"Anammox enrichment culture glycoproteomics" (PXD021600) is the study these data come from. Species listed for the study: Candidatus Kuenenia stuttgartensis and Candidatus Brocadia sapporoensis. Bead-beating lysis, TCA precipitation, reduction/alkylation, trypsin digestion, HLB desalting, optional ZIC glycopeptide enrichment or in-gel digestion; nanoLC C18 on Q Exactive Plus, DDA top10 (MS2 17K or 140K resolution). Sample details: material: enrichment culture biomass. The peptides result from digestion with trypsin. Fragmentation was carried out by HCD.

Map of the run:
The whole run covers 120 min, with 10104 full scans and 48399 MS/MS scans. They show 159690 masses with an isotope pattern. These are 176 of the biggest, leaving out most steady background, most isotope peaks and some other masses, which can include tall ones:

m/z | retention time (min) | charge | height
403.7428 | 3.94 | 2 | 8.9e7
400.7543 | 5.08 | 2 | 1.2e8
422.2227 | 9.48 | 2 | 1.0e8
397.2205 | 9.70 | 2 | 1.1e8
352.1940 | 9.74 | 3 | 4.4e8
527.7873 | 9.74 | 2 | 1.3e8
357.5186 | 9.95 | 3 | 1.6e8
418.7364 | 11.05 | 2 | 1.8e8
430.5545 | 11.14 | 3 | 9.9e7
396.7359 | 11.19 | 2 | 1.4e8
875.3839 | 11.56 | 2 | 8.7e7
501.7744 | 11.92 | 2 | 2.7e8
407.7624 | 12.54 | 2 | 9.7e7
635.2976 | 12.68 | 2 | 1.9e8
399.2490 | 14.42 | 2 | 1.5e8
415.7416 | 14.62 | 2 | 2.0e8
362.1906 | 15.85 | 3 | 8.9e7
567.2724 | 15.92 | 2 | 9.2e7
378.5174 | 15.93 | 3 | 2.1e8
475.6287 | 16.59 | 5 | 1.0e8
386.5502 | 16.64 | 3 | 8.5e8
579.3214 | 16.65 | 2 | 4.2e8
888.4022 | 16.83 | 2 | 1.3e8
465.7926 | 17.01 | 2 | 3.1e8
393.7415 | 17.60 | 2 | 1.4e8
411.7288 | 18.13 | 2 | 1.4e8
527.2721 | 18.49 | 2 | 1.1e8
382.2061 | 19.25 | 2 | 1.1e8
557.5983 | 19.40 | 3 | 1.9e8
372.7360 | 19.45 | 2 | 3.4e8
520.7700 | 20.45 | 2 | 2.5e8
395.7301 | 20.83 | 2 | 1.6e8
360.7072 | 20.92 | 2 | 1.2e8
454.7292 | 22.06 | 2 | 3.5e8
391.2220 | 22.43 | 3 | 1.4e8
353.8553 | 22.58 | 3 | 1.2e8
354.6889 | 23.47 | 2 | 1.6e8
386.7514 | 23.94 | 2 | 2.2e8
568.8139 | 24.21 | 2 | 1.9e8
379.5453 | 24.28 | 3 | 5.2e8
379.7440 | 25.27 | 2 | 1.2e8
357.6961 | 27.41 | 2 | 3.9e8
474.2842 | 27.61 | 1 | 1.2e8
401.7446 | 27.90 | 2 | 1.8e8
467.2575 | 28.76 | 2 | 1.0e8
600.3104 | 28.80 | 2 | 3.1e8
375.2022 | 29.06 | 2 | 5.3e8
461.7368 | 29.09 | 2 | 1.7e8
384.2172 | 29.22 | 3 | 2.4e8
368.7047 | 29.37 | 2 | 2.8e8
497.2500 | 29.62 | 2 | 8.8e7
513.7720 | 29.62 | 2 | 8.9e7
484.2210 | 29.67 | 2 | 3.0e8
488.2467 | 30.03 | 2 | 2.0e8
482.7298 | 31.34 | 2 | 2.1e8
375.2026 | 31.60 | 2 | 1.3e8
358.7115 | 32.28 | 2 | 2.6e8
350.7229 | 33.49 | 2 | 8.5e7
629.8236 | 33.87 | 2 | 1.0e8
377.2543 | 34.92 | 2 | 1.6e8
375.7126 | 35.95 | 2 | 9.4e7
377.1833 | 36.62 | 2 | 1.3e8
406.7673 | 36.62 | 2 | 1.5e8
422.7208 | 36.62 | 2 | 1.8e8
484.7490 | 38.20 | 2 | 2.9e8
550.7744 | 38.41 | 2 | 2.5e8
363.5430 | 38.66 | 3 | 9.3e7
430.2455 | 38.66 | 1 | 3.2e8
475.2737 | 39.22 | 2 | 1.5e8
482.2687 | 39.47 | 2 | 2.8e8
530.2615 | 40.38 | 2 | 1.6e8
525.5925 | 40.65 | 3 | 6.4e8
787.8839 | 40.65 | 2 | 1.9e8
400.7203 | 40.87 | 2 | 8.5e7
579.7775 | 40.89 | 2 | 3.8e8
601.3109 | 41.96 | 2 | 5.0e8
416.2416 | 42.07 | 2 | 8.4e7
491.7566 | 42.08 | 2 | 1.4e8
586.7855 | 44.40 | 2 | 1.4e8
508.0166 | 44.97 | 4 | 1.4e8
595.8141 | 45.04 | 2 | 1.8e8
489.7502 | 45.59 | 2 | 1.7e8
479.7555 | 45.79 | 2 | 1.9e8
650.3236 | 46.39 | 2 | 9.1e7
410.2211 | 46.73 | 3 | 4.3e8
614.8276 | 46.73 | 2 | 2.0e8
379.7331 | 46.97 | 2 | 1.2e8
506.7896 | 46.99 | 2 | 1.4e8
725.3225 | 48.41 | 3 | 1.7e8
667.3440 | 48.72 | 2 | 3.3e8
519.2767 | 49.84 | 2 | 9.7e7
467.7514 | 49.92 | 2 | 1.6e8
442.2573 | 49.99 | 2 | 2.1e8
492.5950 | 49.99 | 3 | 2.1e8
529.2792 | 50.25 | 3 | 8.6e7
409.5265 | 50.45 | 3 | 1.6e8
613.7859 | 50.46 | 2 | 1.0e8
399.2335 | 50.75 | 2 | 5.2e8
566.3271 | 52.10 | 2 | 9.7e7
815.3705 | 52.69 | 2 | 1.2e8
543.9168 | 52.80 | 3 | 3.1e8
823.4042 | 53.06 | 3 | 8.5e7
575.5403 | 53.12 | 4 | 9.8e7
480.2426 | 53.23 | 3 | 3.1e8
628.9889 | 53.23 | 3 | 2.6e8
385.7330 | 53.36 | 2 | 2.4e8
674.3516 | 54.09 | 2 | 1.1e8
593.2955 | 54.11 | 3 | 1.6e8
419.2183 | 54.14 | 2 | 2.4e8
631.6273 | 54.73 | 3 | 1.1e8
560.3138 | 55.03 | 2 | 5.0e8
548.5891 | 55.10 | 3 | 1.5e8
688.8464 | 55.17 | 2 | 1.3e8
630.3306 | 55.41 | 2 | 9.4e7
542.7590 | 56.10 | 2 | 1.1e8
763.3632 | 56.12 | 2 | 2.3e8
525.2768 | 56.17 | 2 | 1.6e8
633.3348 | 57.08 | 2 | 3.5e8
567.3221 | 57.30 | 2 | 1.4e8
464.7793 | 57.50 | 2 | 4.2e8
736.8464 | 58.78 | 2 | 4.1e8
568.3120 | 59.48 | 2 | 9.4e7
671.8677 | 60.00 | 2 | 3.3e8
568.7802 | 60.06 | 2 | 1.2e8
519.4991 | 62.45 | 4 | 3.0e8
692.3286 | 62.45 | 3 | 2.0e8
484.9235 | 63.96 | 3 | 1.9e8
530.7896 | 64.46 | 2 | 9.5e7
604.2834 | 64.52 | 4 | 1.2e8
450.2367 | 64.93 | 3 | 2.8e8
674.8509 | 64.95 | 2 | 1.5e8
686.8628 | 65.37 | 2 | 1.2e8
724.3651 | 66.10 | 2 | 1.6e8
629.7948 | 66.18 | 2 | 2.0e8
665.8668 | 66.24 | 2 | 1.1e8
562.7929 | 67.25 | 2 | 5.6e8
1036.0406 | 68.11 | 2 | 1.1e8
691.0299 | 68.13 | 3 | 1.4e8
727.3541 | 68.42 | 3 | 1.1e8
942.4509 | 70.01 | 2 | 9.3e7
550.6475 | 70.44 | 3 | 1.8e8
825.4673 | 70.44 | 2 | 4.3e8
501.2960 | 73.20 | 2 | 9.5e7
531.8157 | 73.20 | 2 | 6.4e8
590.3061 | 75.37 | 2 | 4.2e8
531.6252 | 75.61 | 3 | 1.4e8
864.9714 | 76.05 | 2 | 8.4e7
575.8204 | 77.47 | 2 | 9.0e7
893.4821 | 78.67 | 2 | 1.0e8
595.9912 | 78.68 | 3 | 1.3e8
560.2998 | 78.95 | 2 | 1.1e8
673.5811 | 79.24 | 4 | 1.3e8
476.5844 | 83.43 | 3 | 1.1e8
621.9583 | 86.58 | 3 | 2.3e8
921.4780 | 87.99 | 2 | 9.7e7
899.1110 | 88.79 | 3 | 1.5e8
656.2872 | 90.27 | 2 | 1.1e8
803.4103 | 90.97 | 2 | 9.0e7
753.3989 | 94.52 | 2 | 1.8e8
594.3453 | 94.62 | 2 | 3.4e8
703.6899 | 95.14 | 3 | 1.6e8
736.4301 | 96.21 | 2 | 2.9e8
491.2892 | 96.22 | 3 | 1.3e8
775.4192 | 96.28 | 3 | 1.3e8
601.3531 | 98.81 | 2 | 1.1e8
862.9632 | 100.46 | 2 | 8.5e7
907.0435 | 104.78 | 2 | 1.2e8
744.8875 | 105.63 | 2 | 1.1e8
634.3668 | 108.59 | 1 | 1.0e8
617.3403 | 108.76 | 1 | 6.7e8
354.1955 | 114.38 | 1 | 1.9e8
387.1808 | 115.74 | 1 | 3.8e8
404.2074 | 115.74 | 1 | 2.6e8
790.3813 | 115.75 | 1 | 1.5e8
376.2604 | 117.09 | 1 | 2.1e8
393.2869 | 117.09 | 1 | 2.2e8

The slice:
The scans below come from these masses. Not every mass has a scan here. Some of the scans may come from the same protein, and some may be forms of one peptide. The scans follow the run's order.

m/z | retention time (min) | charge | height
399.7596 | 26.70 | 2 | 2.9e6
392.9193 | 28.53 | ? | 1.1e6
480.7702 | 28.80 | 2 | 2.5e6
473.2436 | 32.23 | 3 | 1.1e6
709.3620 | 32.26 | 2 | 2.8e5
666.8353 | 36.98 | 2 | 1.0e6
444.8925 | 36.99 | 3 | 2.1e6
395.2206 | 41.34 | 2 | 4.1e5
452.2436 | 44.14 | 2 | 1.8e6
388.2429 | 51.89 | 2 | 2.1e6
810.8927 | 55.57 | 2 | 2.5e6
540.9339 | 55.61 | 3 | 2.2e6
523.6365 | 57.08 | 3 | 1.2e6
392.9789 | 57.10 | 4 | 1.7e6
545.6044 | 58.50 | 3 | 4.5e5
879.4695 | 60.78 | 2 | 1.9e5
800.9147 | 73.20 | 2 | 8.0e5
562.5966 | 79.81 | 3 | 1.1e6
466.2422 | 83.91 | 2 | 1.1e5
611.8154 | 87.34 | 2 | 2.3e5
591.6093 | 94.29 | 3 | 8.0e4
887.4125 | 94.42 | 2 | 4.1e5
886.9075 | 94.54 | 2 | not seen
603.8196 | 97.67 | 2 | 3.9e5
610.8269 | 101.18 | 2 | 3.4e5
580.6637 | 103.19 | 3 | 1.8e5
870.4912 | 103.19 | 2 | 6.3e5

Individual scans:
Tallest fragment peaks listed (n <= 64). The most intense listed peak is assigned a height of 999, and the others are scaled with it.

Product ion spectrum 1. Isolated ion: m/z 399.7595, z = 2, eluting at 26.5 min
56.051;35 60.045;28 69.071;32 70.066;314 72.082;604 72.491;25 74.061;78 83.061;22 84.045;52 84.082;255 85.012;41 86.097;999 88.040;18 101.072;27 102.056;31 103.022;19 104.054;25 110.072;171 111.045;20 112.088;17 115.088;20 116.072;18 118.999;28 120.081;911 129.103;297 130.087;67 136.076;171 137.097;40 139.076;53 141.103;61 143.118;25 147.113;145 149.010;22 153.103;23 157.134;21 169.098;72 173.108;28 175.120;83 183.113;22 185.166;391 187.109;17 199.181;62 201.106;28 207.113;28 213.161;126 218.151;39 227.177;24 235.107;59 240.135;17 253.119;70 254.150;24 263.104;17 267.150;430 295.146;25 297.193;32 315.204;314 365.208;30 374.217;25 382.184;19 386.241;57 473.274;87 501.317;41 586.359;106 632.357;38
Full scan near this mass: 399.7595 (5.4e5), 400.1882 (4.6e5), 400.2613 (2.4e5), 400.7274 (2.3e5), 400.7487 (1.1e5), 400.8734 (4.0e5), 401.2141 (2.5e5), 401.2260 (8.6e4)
Marked peaks: 147.113: y(1)+ | 218.151: y(2)+ | 315.204: y(3)+ | 386.241: y(4)+ | 473.274: y(5)+ | 586.359: y(6)+ | 213.161: b(2)+ | 129.103: y(1)-H2O+ | 130.087: y(1)-NH3+ | 297.193: y(3)-H2O+ | 185.166: a(2)+ | 141.103: int(AP-CO) | 169.098: int(AP) | 199.181: int(LL-CO) | 227.177: int(LL) | 240.135: int(APA) | 60.045: immonium S | 70.066: immonium P | 72.082: immonium V | 84.082: immonium K-NH3 | 86.097: immonium L/I
Match: VLLSAPAK
Confidence: 80%
Alternatives: VILSAPAK [15%]
Mass alone cannot separate the I and L versions.
Protein: Glyceraldehyde-3-phosphate dehydrogenase (Gap, Q1PZ82, Kuenenia stuttgartiensis)

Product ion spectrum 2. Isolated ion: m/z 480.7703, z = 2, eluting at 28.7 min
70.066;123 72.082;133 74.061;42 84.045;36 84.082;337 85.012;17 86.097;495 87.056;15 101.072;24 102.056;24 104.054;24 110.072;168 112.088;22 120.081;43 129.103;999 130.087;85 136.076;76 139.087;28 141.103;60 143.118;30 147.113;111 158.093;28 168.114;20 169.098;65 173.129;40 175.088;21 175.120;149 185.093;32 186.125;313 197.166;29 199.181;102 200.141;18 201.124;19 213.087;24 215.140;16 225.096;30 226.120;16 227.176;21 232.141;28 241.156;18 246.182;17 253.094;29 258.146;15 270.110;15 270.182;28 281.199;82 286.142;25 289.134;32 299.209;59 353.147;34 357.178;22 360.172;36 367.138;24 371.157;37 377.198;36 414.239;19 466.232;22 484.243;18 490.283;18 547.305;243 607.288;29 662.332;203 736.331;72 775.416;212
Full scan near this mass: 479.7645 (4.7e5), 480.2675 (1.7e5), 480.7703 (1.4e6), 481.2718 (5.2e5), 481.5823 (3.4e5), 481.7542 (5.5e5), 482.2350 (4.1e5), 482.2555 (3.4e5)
Marked peaks: 175.120: y(1)+ | 377.198: y(3)+ | 490.283: y(4)+ | 547.305: y(5)+ | 662.332: y(6)+ | 775.416: y(7)+ | 186.125: b(2)+ | 299.209: b(3)+ | 414.239: b(4)+ | 158.093: y(1)-NH3+ | 289.134: y(2)-NH3+ | 360.172: y(3)-NH3+ | 168.114: b(2)-H2O+ | 169.098: b(2)-NH3+ | 281.199: b(3)-H2O+ | 286.142: int(LDG) | 357.178: int(DGLA) | 84.082: immonium K-NH3 | 86.097: immonium L/I | 104.054: immonium M | 112.088: immonium R-NH3
Match: GKLDGLAMR
Confidence: 99%
Protein: Glyceraldehyde-3-phosphate dehydrogenase (Gap, Q1PZ82, Kuenenia stuttgartiensis)

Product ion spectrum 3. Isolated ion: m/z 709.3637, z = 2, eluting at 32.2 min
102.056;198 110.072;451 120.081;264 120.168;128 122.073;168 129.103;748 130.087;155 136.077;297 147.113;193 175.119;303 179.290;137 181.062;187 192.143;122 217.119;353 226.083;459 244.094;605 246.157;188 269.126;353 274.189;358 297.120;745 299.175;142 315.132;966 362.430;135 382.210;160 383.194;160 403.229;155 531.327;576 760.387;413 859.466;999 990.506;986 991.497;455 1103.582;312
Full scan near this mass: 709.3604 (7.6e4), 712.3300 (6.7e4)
Marked peaks: 175.119: y(1)+ | 274.189: y(2)+ | 403.229: y(3)+ | 531.327: y(4)+ | 760.387: y(6)+ | 859.466: y(7)+ | 990.506: y(8)+ | 1103.582: y(9)+ | 244.094: b(2)+ | 315.132: b(3)+ | 226.083: b(2)-H2O+ | 297.120: b(3)-H2O+ | 102.056: a(1)+ | 299.175: int(NAL)
Match: ENALMVNDKEVR
Confidence: 99%
Protein: Glyceraldehyde-3-phosphate dehydrogenase (Gap, Q1PZ82, Kuenenia stuttgartiensis)

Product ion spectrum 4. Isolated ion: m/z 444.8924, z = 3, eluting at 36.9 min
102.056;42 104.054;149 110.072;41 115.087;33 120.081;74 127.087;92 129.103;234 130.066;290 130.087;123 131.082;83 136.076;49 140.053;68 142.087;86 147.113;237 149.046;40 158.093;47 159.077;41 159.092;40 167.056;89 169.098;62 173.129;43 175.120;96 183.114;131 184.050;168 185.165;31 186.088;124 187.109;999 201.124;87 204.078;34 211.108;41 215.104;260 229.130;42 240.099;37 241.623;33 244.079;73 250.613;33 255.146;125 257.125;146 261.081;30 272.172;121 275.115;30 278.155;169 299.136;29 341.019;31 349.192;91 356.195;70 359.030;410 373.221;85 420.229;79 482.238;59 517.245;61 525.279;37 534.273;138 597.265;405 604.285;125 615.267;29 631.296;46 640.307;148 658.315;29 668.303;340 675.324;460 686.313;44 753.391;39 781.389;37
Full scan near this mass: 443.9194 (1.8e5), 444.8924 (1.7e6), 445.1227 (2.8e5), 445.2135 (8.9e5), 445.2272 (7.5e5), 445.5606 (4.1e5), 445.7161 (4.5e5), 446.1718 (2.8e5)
Marked peaks: 147.113: y(1)+ | 278.155: y(2)+ | 349.192: y(3)+ | 420.229: y(4)+ | 534.273: y(5)+ | 686.313: b(6)+ | 129.103: y(1)-H2O+ | 130.087: y(1)-NH3+ | 517.245: y(5)-NH3+ | 211.108: b(2)-H2O+ | 482.238: b(4)-H2O+ | 241.623: b(4)-H2O++ | 597.265: b(5)-H2O+ | 299.136: b(5)-H2O++ | 668.303: b(6)-H2O+ | 781.389: b(7)-H2O+ | 102.056: a(1)+ | 201.124: a(2)+ | 658.315: a(6)+ | 257.125: int(NAA) | 104.054: immonium M
Match: EVDRDAINAAMK
Confidence: 99%
Protein: Glyceraldehyde-3-phosphate dehydrogenase (Gap, Q1PZ82, Kuenenia stuttgartiensis)

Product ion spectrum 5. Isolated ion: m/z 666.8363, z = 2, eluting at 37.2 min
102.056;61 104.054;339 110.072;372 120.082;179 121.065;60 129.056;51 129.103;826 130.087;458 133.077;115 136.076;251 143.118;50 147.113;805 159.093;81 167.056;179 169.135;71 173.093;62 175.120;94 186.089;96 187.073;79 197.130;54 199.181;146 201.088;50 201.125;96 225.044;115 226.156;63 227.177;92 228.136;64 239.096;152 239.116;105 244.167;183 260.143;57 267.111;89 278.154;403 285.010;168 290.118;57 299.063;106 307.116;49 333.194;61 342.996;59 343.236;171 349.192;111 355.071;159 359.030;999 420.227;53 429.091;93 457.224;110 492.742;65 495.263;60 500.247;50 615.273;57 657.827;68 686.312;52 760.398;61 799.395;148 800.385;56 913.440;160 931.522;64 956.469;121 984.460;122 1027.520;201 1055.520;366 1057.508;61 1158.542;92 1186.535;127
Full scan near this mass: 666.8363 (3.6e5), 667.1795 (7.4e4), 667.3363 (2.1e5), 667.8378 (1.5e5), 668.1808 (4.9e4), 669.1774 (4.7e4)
The same neutral mass as scan 4, in a different charge state and at about the same time. Shared peaks include scan 4's b(6)+, y(1)+, y(2)+, y(3)+ and y(4)+.
Marked peaks: 147.113: y(1)+ | 278.154: y(2)+ | 349.192: y(3)+ | 420.227: y(4)+ | 495.263: y(9)++ | 500.247: b(4)+ | 615.273: b(5)+ | 686.312: b(6)+ | 799.395: b(7)+ | 913.440: b(8)+ | 457.224: b(8)++ | 492.742: b(9)++ | 1055.520: b(10)+ | 129.103: y(1)-H2O+ | 130.087: y(1)-NH3+ | 260.143: y(2)-H2O+ | 102.056: a(1)+ | 201.125: a(2)+ | 1027.520: a(10)+ | 657.827: prec-H2O++ | 104.054: immonium M
Match: EVDRDAINAAMK
Confidence: 99%
Protein: Glyceraldehyde-3-phosphate dehydrogenase (Gap, Q1PZ82, Kuenenia stuttgartiensis)

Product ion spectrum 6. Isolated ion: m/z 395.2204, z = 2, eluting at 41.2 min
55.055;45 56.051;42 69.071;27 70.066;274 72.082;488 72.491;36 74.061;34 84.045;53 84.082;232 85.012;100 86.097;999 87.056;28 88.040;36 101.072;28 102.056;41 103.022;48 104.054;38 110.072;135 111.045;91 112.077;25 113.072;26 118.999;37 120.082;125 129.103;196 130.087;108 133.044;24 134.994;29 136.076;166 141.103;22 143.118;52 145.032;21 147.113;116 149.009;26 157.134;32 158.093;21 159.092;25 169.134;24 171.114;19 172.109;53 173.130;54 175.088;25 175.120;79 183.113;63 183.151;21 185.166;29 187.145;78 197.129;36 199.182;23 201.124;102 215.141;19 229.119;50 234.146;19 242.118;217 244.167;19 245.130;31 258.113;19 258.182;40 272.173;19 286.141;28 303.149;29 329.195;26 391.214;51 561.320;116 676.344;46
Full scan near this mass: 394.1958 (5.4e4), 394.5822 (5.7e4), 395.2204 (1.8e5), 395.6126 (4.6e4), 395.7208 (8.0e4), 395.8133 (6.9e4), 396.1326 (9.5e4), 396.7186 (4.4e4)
Marked peaks: none
Match: none found

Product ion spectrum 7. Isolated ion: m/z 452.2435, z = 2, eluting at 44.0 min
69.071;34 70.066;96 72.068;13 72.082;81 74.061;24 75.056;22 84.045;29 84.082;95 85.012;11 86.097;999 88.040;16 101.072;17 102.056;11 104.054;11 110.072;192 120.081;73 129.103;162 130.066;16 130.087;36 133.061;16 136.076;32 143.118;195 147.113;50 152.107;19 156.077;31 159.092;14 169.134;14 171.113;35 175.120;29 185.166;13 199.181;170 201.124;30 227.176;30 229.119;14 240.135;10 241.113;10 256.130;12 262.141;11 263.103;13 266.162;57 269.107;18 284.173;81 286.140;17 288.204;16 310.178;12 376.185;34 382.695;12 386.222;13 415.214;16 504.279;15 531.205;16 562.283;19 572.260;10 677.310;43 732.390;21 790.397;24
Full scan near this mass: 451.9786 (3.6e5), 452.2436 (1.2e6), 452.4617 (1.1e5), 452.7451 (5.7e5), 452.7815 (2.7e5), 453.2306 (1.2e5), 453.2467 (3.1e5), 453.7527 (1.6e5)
Marked peaks: 147.113: y(1)+ | 284.173: y(2)+ | 415.214: y(3)+ | 562.283: y(4)+ | 677.310: y(5)+ | 790.397: y(6)+ | 227.176: b(2)+ | 129.103: y(1)-H2O+ | 130.087: y(1)-NH3+ | 266.162: y(2)-H2O+ | 199.181: a(2)+ | 201.124: int(LD-CO) | 229.119: int(LD) | 241.113: int(MH-CO) | 263.103: int(DF) | 269.107: int(MH) | 376.185: int(LDF) | 531.205: int(DFMH) | 84.082: immonium K-NH3 | 86.097: immonium L/I | 88.040: immonium D | 104.054: immonium M | 110.072: immonium H | 120.081: immonium F
Match: ILDFMHK
Confidence: 99%
Protein: Glyceraldehyde-3-phosphate dehydrogenase (Gap, Q1PZ82, Kuenenia stuttgartiensis)

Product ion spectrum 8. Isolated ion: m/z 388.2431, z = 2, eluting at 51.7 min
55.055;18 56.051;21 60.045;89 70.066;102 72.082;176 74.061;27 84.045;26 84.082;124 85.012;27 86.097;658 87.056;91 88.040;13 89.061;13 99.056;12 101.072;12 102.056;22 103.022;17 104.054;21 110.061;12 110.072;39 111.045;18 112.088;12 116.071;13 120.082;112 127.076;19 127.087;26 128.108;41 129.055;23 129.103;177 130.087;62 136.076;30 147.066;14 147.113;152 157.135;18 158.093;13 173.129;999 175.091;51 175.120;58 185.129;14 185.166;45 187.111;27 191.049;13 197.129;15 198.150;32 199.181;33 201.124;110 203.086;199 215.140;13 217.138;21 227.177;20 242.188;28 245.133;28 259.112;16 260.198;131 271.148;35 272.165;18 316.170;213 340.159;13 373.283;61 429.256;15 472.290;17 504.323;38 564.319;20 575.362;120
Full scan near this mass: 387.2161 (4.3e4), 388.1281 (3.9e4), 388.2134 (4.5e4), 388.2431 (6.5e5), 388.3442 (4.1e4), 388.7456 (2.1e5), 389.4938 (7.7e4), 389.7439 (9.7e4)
Marked peaks: 147.113: y(1)+ | 260.198: y(2)+ | 373.283: y(3)+ | 504.323: y(4)+ | 575.362: y(5)+ | 201.124: b(2)+ | 272.165: b(3)+ | 129.103: y(1)-H2O+ | 130.087: y(1)-NH3+ | 242.188: y(2)-H2O+ | 60.045: a(1)+ | 173.129: a(2)+ | 157.135: int(LA-CO) | 175.091: int(AM-CO) | 185.129: int(LA) | 199.181: int(LL-CO) | 203.086: int(AM) | 217.138: int(ML-CO) | 227.177: int(LL) | 245.133: int(ML) | 316.170: int(LAM) | 429.256: int(LAML) | 84.082: immonium K-NH3 | 86.097: immonium L/I | 104.054: immonium M
Match: SLAMLLK
Confidence: 99%
Protein: Glyceraldehyde-3-phosphate dehydrogenase (Gap, Q1PZ82, Kuenenia stuttgartiensis)

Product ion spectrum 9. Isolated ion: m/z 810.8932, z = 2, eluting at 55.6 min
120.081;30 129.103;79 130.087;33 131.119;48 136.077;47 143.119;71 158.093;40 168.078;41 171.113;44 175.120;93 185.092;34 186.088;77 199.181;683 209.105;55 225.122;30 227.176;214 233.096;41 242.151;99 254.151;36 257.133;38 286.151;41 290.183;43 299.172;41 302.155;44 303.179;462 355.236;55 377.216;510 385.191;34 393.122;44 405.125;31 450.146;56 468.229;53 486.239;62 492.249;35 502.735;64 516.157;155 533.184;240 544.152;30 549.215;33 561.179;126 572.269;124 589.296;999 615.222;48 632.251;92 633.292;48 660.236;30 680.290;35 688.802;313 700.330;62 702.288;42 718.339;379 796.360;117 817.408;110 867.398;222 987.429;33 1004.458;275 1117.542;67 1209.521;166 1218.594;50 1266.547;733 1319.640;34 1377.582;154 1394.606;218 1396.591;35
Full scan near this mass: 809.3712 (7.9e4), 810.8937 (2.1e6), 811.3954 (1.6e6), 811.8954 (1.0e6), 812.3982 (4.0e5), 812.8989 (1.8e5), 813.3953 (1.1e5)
Marked peaks: 175.120: y(1)+ | 303.179: y(2)+ | 633.292: y(5)+ | 796.360: y(6)+ | 867.398: y(7)+ | 1004.458: y(8)+ | 502.735: y(8)++ | 1117.542: y(9)+ | 1218.594: y(10)+ | 1319.640: y(11)+ | 171.113: b(2)+ | 302.155: b(3)+ | 158.093: y(1)-NH3+ | 286.151: y(2)-NH3+ | 987.429: y(8)-NH3+ | 385.191: b(4)-H2O+ | 486.239: b(5)-H2O+ | 143.119: a(2)+ | 136.077: immonium Y
Match: GLMTTIHAYTNDQR
Confidence: 90%
Protein: Glyceraldehyde-3-phosphate dehydrogenase (Gap, Q1PZ82, Kuenenia stuttgartiensis)

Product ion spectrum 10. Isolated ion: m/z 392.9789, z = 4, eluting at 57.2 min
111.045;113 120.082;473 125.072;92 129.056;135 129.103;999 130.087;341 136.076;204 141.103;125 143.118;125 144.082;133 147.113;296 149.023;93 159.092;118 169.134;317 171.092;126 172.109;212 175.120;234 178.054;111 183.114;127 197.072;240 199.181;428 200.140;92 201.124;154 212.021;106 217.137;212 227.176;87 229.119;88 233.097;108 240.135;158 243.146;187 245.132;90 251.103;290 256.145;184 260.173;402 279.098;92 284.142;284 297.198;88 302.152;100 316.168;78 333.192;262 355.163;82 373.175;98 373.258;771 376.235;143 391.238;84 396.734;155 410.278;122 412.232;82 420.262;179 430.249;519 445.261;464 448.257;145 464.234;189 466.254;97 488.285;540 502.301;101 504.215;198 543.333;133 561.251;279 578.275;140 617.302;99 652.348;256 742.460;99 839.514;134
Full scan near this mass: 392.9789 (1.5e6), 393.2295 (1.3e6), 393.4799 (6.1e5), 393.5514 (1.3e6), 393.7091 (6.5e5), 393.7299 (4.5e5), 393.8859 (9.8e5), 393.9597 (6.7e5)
Marked peaks: 147.113: y(1)+ | 333.192: y(2)+ | 430.249: y(3)+ | 543.333: y(4)+ | 742.460: y(6)+ | 839.514: y(7)+ | 420.262: y(7)++ | 227.176: b(2)+ | 129.103: y(1)-H2O+ | 130.087: y(1)-NH3+ | 316.168: y(2)-NH3+ | 199.181: a(2)+ | 355.163: int(EKD-H2O) | 373.175: int(EKD) | 410.278: int(PAKL) | 504.215: int(MEKD) | 159.092: immonium W
Match: LLMEKDPAKLPWK
Confidence: 99%
Protein: Glyceraldehyde-3-phosphate dehydrogenase (Gap, Q1PZ82, Kuenenia stuttgartiensis)

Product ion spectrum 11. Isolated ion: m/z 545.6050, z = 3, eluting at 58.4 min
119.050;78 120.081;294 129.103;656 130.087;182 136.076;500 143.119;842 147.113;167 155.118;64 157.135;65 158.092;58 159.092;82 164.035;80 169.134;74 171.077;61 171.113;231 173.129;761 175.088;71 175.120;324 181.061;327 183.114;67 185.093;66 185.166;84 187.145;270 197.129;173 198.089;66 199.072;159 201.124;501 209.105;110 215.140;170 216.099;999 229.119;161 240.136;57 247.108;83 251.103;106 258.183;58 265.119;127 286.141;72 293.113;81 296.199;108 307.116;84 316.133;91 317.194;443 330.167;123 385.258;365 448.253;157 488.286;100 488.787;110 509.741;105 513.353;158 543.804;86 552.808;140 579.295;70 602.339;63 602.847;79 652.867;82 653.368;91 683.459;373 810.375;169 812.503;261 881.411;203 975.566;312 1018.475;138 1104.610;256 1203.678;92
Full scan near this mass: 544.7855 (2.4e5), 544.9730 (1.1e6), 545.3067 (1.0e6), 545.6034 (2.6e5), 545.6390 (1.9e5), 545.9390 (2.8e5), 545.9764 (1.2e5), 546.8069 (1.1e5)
Marked peaks: none
Match: unknown

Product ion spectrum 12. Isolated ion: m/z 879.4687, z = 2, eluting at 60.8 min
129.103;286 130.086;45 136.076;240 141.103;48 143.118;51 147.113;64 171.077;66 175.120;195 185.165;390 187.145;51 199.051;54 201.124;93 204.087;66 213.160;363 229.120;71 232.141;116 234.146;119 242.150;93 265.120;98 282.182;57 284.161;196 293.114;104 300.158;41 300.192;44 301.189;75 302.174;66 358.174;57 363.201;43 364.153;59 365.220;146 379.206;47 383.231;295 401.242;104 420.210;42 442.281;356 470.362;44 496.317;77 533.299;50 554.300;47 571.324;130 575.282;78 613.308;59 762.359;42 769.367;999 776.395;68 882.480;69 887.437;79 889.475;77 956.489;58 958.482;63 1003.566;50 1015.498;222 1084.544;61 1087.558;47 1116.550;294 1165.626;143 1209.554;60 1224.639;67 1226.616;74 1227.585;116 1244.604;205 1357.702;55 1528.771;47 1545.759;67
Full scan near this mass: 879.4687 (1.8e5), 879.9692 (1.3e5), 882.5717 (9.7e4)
Marked peaks: 147.113: y(1)+ | 234.146: y(2)+ | 420.210: y(4)+ | 533.299: y(5)+ | 762.359: y(7)+ | 613.308: b(5)+ | 882.480: b(8)+ | 1224.639: b(11)+ | 129.103: y(1)-H2O+ | 130.086: y(1)-NH3+
Match: RNNIDVVAINDLADSK selected as M+1
Confidence: 85%
Protein: Glyceraldehyde-3-phosphate dehydrogenase (Gap, Q1PZ82, Kuenenia stuttgartiensis)

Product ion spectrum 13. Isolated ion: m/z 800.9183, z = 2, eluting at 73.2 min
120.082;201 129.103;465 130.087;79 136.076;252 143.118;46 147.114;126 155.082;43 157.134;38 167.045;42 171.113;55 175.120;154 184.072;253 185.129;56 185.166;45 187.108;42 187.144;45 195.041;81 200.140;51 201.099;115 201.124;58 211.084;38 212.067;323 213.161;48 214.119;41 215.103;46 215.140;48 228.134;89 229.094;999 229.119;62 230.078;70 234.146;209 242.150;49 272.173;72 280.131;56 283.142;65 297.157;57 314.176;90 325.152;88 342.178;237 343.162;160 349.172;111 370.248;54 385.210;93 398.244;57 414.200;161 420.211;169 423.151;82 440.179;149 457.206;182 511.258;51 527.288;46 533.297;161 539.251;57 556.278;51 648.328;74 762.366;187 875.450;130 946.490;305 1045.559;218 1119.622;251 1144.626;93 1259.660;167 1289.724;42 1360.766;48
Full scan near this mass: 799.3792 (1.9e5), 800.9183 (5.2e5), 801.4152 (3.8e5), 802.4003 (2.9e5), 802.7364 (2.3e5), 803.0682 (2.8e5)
Marked peaks: 147.114: y(1)+ | 234.146: y(2)+ | 349.172: y(3)+ | 420.211: y(4)+ | 533.297: y(5)+ | 648.328: y(6)+ | 762.366: y(7)+ | 875.450: y(8)+ | 946.490: y(9)+ | 1045.559: y(10)+ | 1144.626: y(11)+ | 1259.660: y(12)+ | 229.094: b(2)+ | 342.178: b(3)+ | 457.206: b(4)+ | 556.278: b(5)+ | 129.103: y(1)-H2O+ | 130.087: y(1)-NH3+ | 211.084: b(2)-H2O+ | 212.067: b(2)-NH3+ | 325.152: b(3)-NH3+ | 440.179: b(4)-NH3+ | 539.251: b(5)-NH3+ | 201.099: a(2)+ | 143.118: int(VA-CO) | 157.134: int(AI-CO) | 171.113: int(VA) | 185.129: int(AI) | 187.108: int(DV-CO) | 200.140: int(NI-CO) | 201.124: int(ID-CO) | 215.103: int(DV) | 228.134: int(NI) | 229.119: int(ID) | 230.078: int(ND) | 343.162: int(NID) | 385.210: int(DVVA) | 398.244: int(VAIN) | 414.200: int(AIND)
Match: NNIDVVAINDLADSK
Confidence: 99%
Protein: Glyceraldehyde-3-phosphate dehydrogenase (Gap, Q1PZ82, Kuenenia stuttgartiensis)

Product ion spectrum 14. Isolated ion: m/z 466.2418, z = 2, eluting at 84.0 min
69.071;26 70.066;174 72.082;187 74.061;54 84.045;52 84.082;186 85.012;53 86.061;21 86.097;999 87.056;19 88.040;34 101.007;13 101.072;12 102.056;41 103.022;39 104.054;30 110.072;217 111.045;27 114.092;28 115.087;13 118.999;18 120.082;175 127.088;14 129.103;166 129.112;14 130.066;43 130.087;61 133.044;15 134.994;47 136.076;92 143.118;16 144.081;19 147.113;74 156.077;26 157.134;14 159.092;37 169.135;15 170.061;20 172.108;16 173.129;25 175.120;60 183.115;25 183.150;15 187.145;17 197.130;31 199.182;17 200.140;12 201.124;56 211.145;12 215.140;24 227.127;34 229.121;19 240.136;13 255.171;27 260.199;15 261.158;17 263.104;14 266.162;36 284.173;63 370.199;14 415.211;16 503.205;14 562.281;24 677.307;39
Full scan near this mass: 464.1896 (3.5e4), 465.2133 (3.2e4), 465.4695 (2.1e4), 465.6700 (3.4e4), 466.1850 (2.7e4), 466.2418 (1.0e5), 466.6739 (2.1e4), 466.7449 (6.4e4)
Against scan 7, the neutral mass is about 28.00 Da heavier. The peaks in common include that scan's y(1)+, y(2)+, y(3)+, y(4)+ and y(5)+. Shifted by that mass: that scan's b(2)+ to 255.171.
Marked peaks: 147.113: y(1)+ | 284.173: y(2)+ | 415.211: y(3)+ | 562.281: y(4)+ | 677.307: y(5)+ | 255.171: b(2)+ | 370.199: b(3)+ | 129.103: y(1)-H2O+ | 130.087: y(1)-NH3+ | 266.162: y(2)-H2O+ | 114.092: a(1)+ | 201.124: int(LD-CO) | 229.121: int(LD) | 263.104: int(DF) | 84.082: immonium K-NH3 | 86.097: immonium L/I | 88.040: immonium D | 104.054: immonium M | 110.072: immonium H | 120.082: immonium F
Match: (+27.99)-ILDFMHK
Confidence: 70%
Protein: Glyceraldehyde-3-phosphate dehydrogenase (Gap, Q1PZ82, Kuenenia stuttgartiensis), if the peptide is right

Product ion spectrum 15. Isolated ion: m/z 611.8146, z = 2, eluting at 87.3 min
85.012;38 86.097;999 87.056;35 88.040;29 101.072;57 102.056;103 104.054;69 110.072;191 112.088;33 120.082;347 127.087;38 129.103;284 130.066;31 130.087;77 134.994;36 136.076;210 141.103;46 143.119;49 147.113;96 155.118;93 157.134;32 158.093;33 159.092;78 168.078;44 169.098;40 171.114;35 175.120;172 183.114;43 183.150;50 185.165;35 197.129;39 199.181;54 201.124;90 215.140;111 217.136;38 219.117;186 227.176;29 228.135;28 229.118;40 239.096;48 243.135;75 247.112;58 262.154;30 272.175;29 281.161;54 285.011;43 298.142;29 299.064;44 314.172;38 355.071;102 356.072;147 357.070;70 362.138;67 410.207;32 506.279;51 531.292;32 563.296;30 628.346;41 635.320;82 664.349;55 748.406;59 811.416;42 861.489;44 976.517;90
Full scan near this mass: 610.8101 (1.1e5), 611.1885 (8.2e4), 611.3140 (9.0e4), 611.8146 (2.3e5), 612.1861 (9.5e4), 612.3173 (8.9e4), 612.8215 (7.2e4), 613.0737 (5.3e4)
Marked peaks: 175.120: y(1)+ | 262.154: y(2)+ | 506.279: y(4)+ | 635.320: y(5)+ | 748.406: y(6)+ | 861.489: y(7)+ | 976.517: y(8)+ | 247.112: b(2)+ | 362.138: b(3)+ | 158.093: y(1)-NH3+ | 183.114: b(2)-CH4SO+ | 298.142: b(3)-CH4SO+ | 219.117: a(2)+ | 86.097: immonium L/I | 88.040: immonium D | 102.056: immonium E | 104.054: immonium M | 112.088: immonium R-NH3
Match: M(+15.99)VDLIELMSR
Confidence: 99%
Protein: Glyceraldehyde-3-phosphate dehydrogenase (Gap, Q1PZ82, Kuenenia stuttgartiensis)

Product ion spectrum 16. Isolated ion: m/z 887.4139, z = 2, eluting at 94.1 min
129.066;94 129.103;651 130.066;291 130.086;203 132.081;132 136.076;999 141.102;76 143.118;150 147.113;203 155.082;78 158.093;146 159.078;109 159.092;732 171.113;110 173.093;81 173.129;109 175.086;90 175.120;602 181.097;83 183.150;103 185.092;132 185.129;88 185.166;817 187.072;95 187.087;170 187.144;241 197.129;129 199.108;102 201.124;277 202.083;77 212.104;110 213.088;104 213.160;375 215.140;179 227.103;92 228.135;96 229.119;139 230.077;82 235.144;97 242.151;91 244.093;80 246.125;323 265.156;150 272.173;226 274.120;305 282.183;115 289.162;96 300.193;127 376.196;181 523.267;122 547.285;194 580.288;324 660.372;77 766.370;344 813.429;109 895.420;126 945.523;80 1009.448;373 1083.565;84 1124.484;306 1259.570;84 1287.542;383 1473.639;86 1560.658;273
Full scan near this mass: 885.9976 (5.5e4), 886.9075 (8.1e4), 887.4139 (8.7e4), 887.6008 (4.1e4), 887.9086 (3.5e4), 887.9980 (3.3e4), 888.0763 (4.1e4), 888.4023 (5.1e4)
Marked peaks: 175.120: y(1)+ | 289.162: y(2)+ | 376.196: y(3)+ | 523.267: y(4)+ | 580.288: y(5)+ | 766.370: y(6)+ | 895.420: y(7)+ | 1009.448: y(8)+ | 1124.484: y(9)+ | 1287.542: y(10)+ | 1473.639: y(11)+ | 1560.658: y(12)+ | 213.160: b(2)+ | 300.193: b(3)+ | 158.093: y(1)-NH3+ | 282.183: b(3)-H2O+ | 185.166: a(2)+ | 173.129: int(IS-CO) | 201.124: int(IS) | 202.083: int(SN) | 230.077: int(DN) | 244.093: int(NE) | 246.125: int(SW-CO) | 274.120: int(SW) | 136.076: immonium Y | 159.092: immonium W
Match: VISWYDNEWGFSNR selected as M+1
Confidence: 99%
Protein: Glyceraldehyde-3-phosphate dehydrogenase (Gap, Q1PZ82, Kuenenia stuttgartiensis)

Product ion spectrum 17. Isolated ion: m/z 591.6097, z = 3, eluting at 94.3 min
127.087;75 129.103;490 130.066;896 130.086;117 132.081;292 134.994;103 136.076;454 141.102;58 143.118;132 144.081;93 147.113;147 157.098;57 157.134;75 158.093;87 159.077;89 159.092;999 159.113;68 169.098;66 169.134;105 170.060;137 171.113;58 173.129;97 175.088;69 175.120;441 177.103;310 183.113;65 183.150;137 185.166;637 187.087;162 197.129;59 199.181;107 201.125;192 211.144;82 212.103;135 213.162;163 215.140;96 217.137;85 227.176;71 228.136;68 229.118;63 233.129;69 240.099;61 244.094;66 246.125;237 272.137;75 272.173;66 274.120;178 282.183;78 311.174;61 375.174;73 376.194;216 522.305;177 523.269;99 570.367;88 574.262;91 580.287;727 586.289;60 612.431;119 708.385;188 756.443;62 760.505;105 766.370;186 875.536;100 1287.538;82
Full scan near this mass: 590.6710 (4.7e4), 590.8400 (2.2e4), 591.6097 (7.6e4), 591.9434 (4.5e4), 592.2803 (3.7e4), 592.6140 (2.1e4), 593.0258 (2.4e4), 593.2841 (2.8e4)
Marked peaks: 175.120: y(1)+ | 376.194: y(3)+ | 523.269: y(4)+ | 580.287: y(5)+ | 766.370: y(6)+ | 1287.538: y(10)+ | 213.162: b(2)+ | 158.093: y(1)-NH3+ | 272.137: y(2)-NH3+ | 375.174: y(6)-NH3++ | 282.183: b(3)-H2O+ | 185.166: a(2)+ | 136.076: immonium Y | 159.092: immonium W
Match: VISWYDNEWGFSNR
Confidence: 99%
Protein: Glyceraldehyde-3-phosphate dehydrogenase (Gap, Q1PZ82, Kuenenia stuttgartiensis)

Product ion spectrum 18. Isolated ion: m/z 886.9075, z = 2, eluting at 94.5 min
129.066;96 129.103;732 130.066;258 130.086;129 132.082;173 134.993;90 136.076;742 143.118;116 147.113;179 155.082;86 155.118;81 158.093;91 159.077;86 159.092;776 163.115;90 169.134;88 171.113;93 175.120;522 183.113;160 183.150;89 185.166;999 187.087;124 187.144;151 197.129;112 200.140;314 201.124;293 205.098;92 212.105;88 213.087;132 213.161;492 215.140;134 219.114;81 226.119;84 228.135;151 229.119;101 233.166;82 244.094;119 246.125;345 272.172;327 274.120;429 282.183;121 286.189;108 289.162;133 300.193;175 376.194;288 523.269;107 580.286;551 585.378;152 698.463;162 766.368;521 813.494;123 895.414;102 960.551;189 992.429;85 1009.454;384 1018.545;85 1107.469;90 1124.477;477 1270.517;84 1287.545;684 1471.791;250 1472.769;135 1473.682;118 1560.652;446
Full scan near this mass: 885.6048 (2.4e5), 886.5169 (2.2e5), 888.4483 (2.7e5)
The same neutral mass as scan 17, in a different charge state and at about the same time. Recurring here: scan 17's b(2)+, y(1)+, y(3)+, y(4)+, y(5)+, y(6)+ and y(10)+.
Marked peaks: 175.120: y(1)+ | 289.162: y(2)+ | 376.194: y(3)+ | 523.269: y(4)+ | 580.286: y(5)+ | 766.368: y(6)+ | 895.414: y(7)+ | 1009.454: y(8)+ | 1124.477: y(9)+ | 1287.545: y(10)+ | 1560.652: y(12)+ | 213.161: b(2)+ | 300.193: b(3)+ | 158.093: y(1)-NH3+ | 992.429: y(8)-NH3+ | 1107.469: y(9)-NH3+ | 1270.517: y(10)-NH3+ | 282.183: b(3)-H2O+ | 185.166: a(2)+ | 183.113: int(IS-H2O) | 201.124: int(IS) | 205.098: int(GF) | 244.094: int(NE) | 246.125: int(SW-CO) | 274.120: int(SW) | 136.076: immonium Y | 159.092: immonium W
Match: VISWYDNEWGFSNR
Confidence: 99%
Protein: Glyceraldehyde-3-phosphate dehydrogenase (Gap, Q1PZ82, Kuenenia stuttgartiensis)

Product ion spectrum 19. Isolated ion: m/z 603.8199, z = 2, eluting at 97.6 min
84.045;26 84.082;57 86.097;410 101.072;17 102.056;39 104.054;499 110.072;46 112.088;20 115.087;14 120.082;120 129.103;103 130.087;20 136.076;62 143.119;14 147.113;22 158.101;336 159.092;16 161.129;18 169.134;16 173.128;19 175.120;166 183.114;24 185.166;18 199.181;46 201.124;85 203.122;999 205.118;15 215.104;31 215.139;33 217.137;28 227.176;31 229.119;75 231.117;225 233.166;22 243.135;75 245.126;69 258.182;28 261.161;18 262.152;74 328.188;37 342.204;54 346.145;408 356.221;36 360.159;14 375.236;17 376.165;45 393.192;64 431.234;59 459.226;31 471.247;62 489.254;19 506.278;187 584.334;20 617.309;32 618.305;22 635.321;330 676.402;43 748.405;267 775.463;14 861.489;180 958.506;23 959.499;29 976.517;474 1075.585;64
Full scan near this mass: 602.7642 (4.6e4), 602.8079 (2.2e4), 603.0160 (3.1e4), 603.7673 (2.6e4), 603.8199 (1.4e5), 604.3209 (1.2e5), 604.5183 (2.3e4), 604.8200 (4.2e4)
Relative to scan 15, this peptide measures about 15.99 Da lighter. The peaks in common include that scan's y(1)+, y(2)+, y(4)+, y(5)+, y(6)+, y(7)+ and y(8)+. Moved by the same mass: scan 15's b(2)+ to 231.117, b(3)+ to 346.145.
Marked peaks: 175.120: y(1)+ | 262.152: y(2)+ | 393.192: y(3)+ | 506.278: y(4)+ | 635.321: y(5)+ | 748.405: y(6)+ | 861.489: y(7)+ | 976.517: y(8)+ | 1075.585: y(9)+ | 231.117: b(2)+ | 346.145: b(3)+ | 459.226: b(4)+ | 245.126: y(2)-NH3+ | 376.165: y(3)-NH3+ | 489.254: y(4)-NH3+ | 617.309: y(5)-H2O+ | 958.506: y(8)-H2O+ | 959.499: y(8)-NH3+ | 203.122: a(2)+ | 431.234: a(4)+ | 199.181: int(LI-CO) | 201.124: int(DL-CO) | 215.104: int(VD) | 215.139: int(IE-CO) | 227.176: int(LI) | 229.119: int(DL) | 243.135: int(IE) | 328.188: int(VDL) | 342.204: int(DLI) | 356.221: int(LIE) | 471.247: int(DLIE) | 84.045: immonium E-H2O | 86.097: immonium L/I | 102.056: immonium E | 104.054: immonium M | 112.088: immonium R-NH3
Match: MVDLIELMSR
Confidence: 99%
Protein: Glyceraldehyde-3-phosphate dehydrogenase (Gap, Q1PZ82, Kuenenia stuttgartiensis)

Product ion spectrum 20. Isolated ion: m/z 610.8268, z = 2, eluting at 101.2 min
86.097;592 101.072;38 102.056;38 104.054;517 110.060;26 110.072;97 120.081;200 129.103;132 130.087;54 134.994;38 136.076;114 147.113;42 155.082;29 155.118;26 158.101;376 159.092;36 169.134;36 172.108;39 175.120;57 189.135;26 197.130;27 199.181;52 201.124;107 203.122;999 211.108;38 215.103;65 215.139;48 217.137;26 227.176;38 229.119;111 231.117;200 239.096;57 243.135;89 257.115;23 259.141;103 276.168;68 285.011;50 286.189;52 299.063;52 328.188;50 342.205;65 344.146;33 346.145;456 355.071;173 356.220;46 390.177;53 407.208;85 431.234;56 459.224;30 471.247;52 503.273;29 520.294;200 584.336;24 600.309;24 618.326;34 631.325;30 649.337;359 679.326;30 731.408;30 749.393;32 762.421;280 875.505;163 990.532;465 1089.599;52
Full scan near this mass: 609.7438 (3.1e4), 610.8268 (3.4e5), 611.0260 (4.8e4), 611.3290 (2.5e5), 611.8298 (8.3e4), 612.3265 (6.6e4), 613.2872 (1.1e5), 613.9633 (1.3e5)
Against scan 19, this peptide measures about 14.01 Da heavier. Shared peaks include scan 19's b(2)+, b(3)+ and b(4)+. Moved by the same mass: scan 19's y(1)+ to 189.135, y(2)+ to 276.168, y(3)+ to 407.208, y(4)+ to 520.294, y(5)+ to 649.337.
Marked peaks: 189.135: y(1)+ | 276.168: y(2)+ | 407.208: y(3)+ | 520.294: y(4)+ | 649.337: y(5)+ | 762.421: y(6)+ | 875.505: y(7)+ | 990.532: y(8)+ | 1089.599: y(9)+ | 231.117: b(2)+ | 346.145: b(3)+ | 459.224: b(4)+ | 172.108: y(1)-NH3+ | 259.141: y(2)-NH3+ | 390.177: y(3)-NH3+ | 631.325: y(5)-H2O+ | 203.122: a(2)+ | 431.234: a(4)+ | 199.181: int(LI-CO) | 201.124: int(DL-CO) | 215.103: int(VD) | 215.139: int(IE-CO) | 227.176: int(LI) | 229.119: int(DL) | 243.135: int(IE) | 328.188: int(VDL) | 342.205: int(DLI) | 356.220: int(LIE) | 471.247: int(DLIE) | 86.097: immonium L/I | 102.056: immonium E | 104.054: immonium M
Match: MVDLIELMSR(+14.02)
Confidence: 90%
Protein: Glyceraldehyde-3-phosphate dehydrogenase (Gap, Q1PZ82, Kuenenia stuttgartiensis)

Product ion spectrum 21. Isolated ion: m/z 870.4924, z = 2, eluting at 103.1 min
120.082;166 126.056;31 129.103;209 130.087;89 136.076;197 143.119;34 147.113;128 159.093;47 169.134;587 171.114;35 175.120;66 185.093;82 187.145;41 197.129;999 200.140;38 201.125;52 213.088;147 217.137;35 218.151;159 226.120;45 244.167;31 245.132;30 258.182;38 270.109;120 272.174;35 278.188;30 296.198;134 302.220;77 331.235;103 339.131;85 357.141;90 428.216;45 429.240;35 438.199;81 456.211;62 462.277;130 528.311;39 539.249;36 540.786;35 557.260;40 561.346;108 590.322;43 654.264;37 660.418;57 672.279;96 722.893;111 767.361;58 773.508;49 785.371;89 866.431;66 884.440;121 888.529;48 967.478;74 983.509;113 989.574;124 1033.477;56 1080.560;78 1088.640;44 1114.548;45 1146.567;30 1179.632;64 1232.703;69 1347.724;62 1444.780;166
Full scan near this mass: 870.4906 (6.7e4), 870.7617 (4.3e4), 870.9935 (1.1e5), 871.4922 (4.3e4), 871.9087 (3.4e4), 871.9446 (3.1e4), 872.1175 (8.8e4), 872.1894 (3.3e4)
Marked peaks: 147.113: y(1)+ | 218.151: y(2)+ | 331.235: y(3)+ | 462.277: y(4)+ | 561.346: y(5)+ | 660.418: y(6)+ | 888.529: y(8)+ | 989.574: y(9)+ | 1088.640: y(10)+ | 1232.703: y(12)+ | 1347.724: y(13)+ | 1444.780: y(14)+ | 722.893: y(14)++ | 197.129: b(2)+ | 296.198: b(3)+ | 967.478: b(10)+ | 1080.560: b(11)+ | 1179.632: b(12)+ | 129.103: y(1)-H2O+ | 130.087: y(1)-NH3+ | 200.140: y(2)-H2O+ | 201.125: y(2)-NH3+ | 278.188: b(3)-H2O+ | 169.134: a(2)+ | 185.093: int(PD-CO) | 213.088: int(PD) | 217.137: int(ML-CO) | 245.132: int(ML) | 270.109: int(PDG) | 357.141: int(PDGS) | 456.211: int(PDGSV) | 557.260: int(PDGSVT)
Match: VPVPDGSVTDLVVMLAK
Confidence: 99%
Protein: Glyceraldehyde-3-phosphate dehydrogenase (Gap, Q1PZ82, Kuenenia stuttgartiensis)

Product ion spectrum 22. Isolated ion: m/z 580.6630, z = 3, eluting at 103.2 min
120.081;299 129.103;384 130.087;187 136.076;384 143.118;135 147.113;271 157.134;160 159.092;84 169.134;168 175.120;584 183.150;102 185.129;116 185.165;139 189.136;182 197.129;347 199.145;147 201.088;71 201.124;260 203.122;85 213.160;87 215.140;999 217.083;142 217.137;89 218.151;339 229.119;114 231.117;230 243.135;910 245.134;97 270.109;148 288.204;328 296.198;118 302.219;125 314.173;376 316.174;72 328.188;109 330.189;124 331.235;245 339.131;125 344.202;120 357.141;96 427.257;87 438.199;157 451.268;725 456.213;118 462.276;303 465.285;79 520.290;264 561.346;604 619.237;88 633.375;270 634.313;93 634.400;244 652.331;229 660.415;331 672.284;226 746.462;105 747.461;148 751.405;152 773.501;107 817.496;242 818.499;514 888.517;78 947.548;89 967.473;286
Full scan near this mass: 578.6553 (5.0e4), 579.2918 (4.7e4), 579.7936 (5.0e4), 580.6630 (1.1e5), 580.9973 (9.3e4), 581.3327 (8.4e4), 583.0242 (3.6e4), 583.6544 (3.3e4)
Same neutral mass as scan 21, in a different charge state and at about the same time. Shared peaks include that scan's b(3)+, b(10)+, y(1)+, y(2)+, y(3)+, y(4)+, y(5)+ and y(6)+.
Marked peaks: 147.113: y(1)+ | 218.151: y(2)+ | 331.235: y(3)+ | 462.276: y(4)+ | 561.346: y(5)+ | 660.415: y(6)+ | 773.501: y(7)+ | 197.129: b(2)+ | 296.198: b(3)+ | 652.331: b(7)+ | 751.405: b(8)+ | 967.473: b(10)+ | 129.103: y(1)-H2O+ | 130.087: y(1)-NH3+ | 201.124: y(2)-NH3+ | 169.134: a(2)+ | 270.109: int(PDG) | 328.188: int(DLV) | 344.202: int(VML) | 357.141: int(PDGS) | 427.257: int(DLVV) | 456.213: int(PDGSV)
Match: VPVPDGSVTDLVVMLAK
Confidence: 99%
Protein: Glyceraldehyde-3-phosphate dehydrogenase (Gap, Q1PZ82, Kuenenia stuttgartiensis)

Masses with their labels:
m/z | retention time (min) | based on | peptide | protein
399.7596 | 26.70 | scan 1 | VLLSAPAK (I or L uncertain) | Gap
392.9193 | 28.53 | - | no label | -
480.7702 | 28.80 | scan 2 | GKLDGLAMR | Gap
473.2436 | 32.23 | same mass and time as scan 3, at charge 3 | ENALMVNDKEVR | Gap
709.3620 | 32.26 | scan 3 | ENALMVNDKEVR | Gap
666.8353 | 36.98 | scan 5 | EVDRDAINAAMK | Gap
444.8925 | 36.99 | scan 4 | EVDRDAINAAMK | Gap
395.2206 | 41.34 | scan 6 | no label | -
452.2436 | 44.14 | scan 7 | ILDFMHK | Gap
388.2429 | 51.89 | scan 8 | SLAMLLK | Gap
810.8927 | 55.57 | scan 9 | GLMTTIHAYTNDQR | Gap
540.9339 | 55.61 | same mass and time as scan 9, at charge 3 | GLMTTIHAYTNDQR | Gap
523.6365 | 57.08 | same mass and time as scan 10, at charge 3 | LLMEKDPAKLPWK | Gap
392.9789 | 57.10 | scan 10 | LLMEKDPAKLPWK | Gap
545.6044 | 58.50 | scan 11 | no label | -
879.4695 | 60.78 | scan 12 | RNNIDVVAINDLADSK selected as M+1 | Gap
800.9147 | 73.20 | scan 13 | NNIDVVAINDLADSK | Gap
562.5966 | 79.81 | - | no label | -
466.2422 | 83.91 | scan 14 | (+27.99)-ILDFMHK (uncertain) | Gap, if the peptide is right
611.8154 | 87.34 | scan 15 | M(+15.99)VDLIELMSR | Gap
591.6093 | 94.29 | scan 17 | VISWYDNEWGFSNR | Gap
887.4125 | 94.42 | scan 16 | VISWYDNEWGFSNR selected as M+1 | Gap
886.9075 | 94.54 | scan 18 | VISWYDNEWGFSNR | Gap
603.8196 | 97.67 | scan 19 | MVDLIELMSR | Gap
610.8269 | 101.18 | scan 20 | MVDLIELMSR(+14.02) | Gap
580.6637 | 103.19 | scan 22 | VPVPDGSVTDLVVMLAK | Gap
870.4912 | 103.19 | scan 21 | VPVPDGSVTDLVVMLAK | Gap

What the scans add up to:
- Scans 1, 2, 3, 4, 5, 7, 8, 9, 10, 12, 13, 15, 16, 17, 18, 19, 20, 21 and 22: 13 peptides of Glyceraldehyde-3-phosphate dehydrogenase (Gap, Q1PZ82, Kuenenia stuttgartiensis). These scans cover residues 24-46, 62-86, 117-124, 173-193, 225-262 and 309-332 of its 333 residues. Scan 14 may belong here too.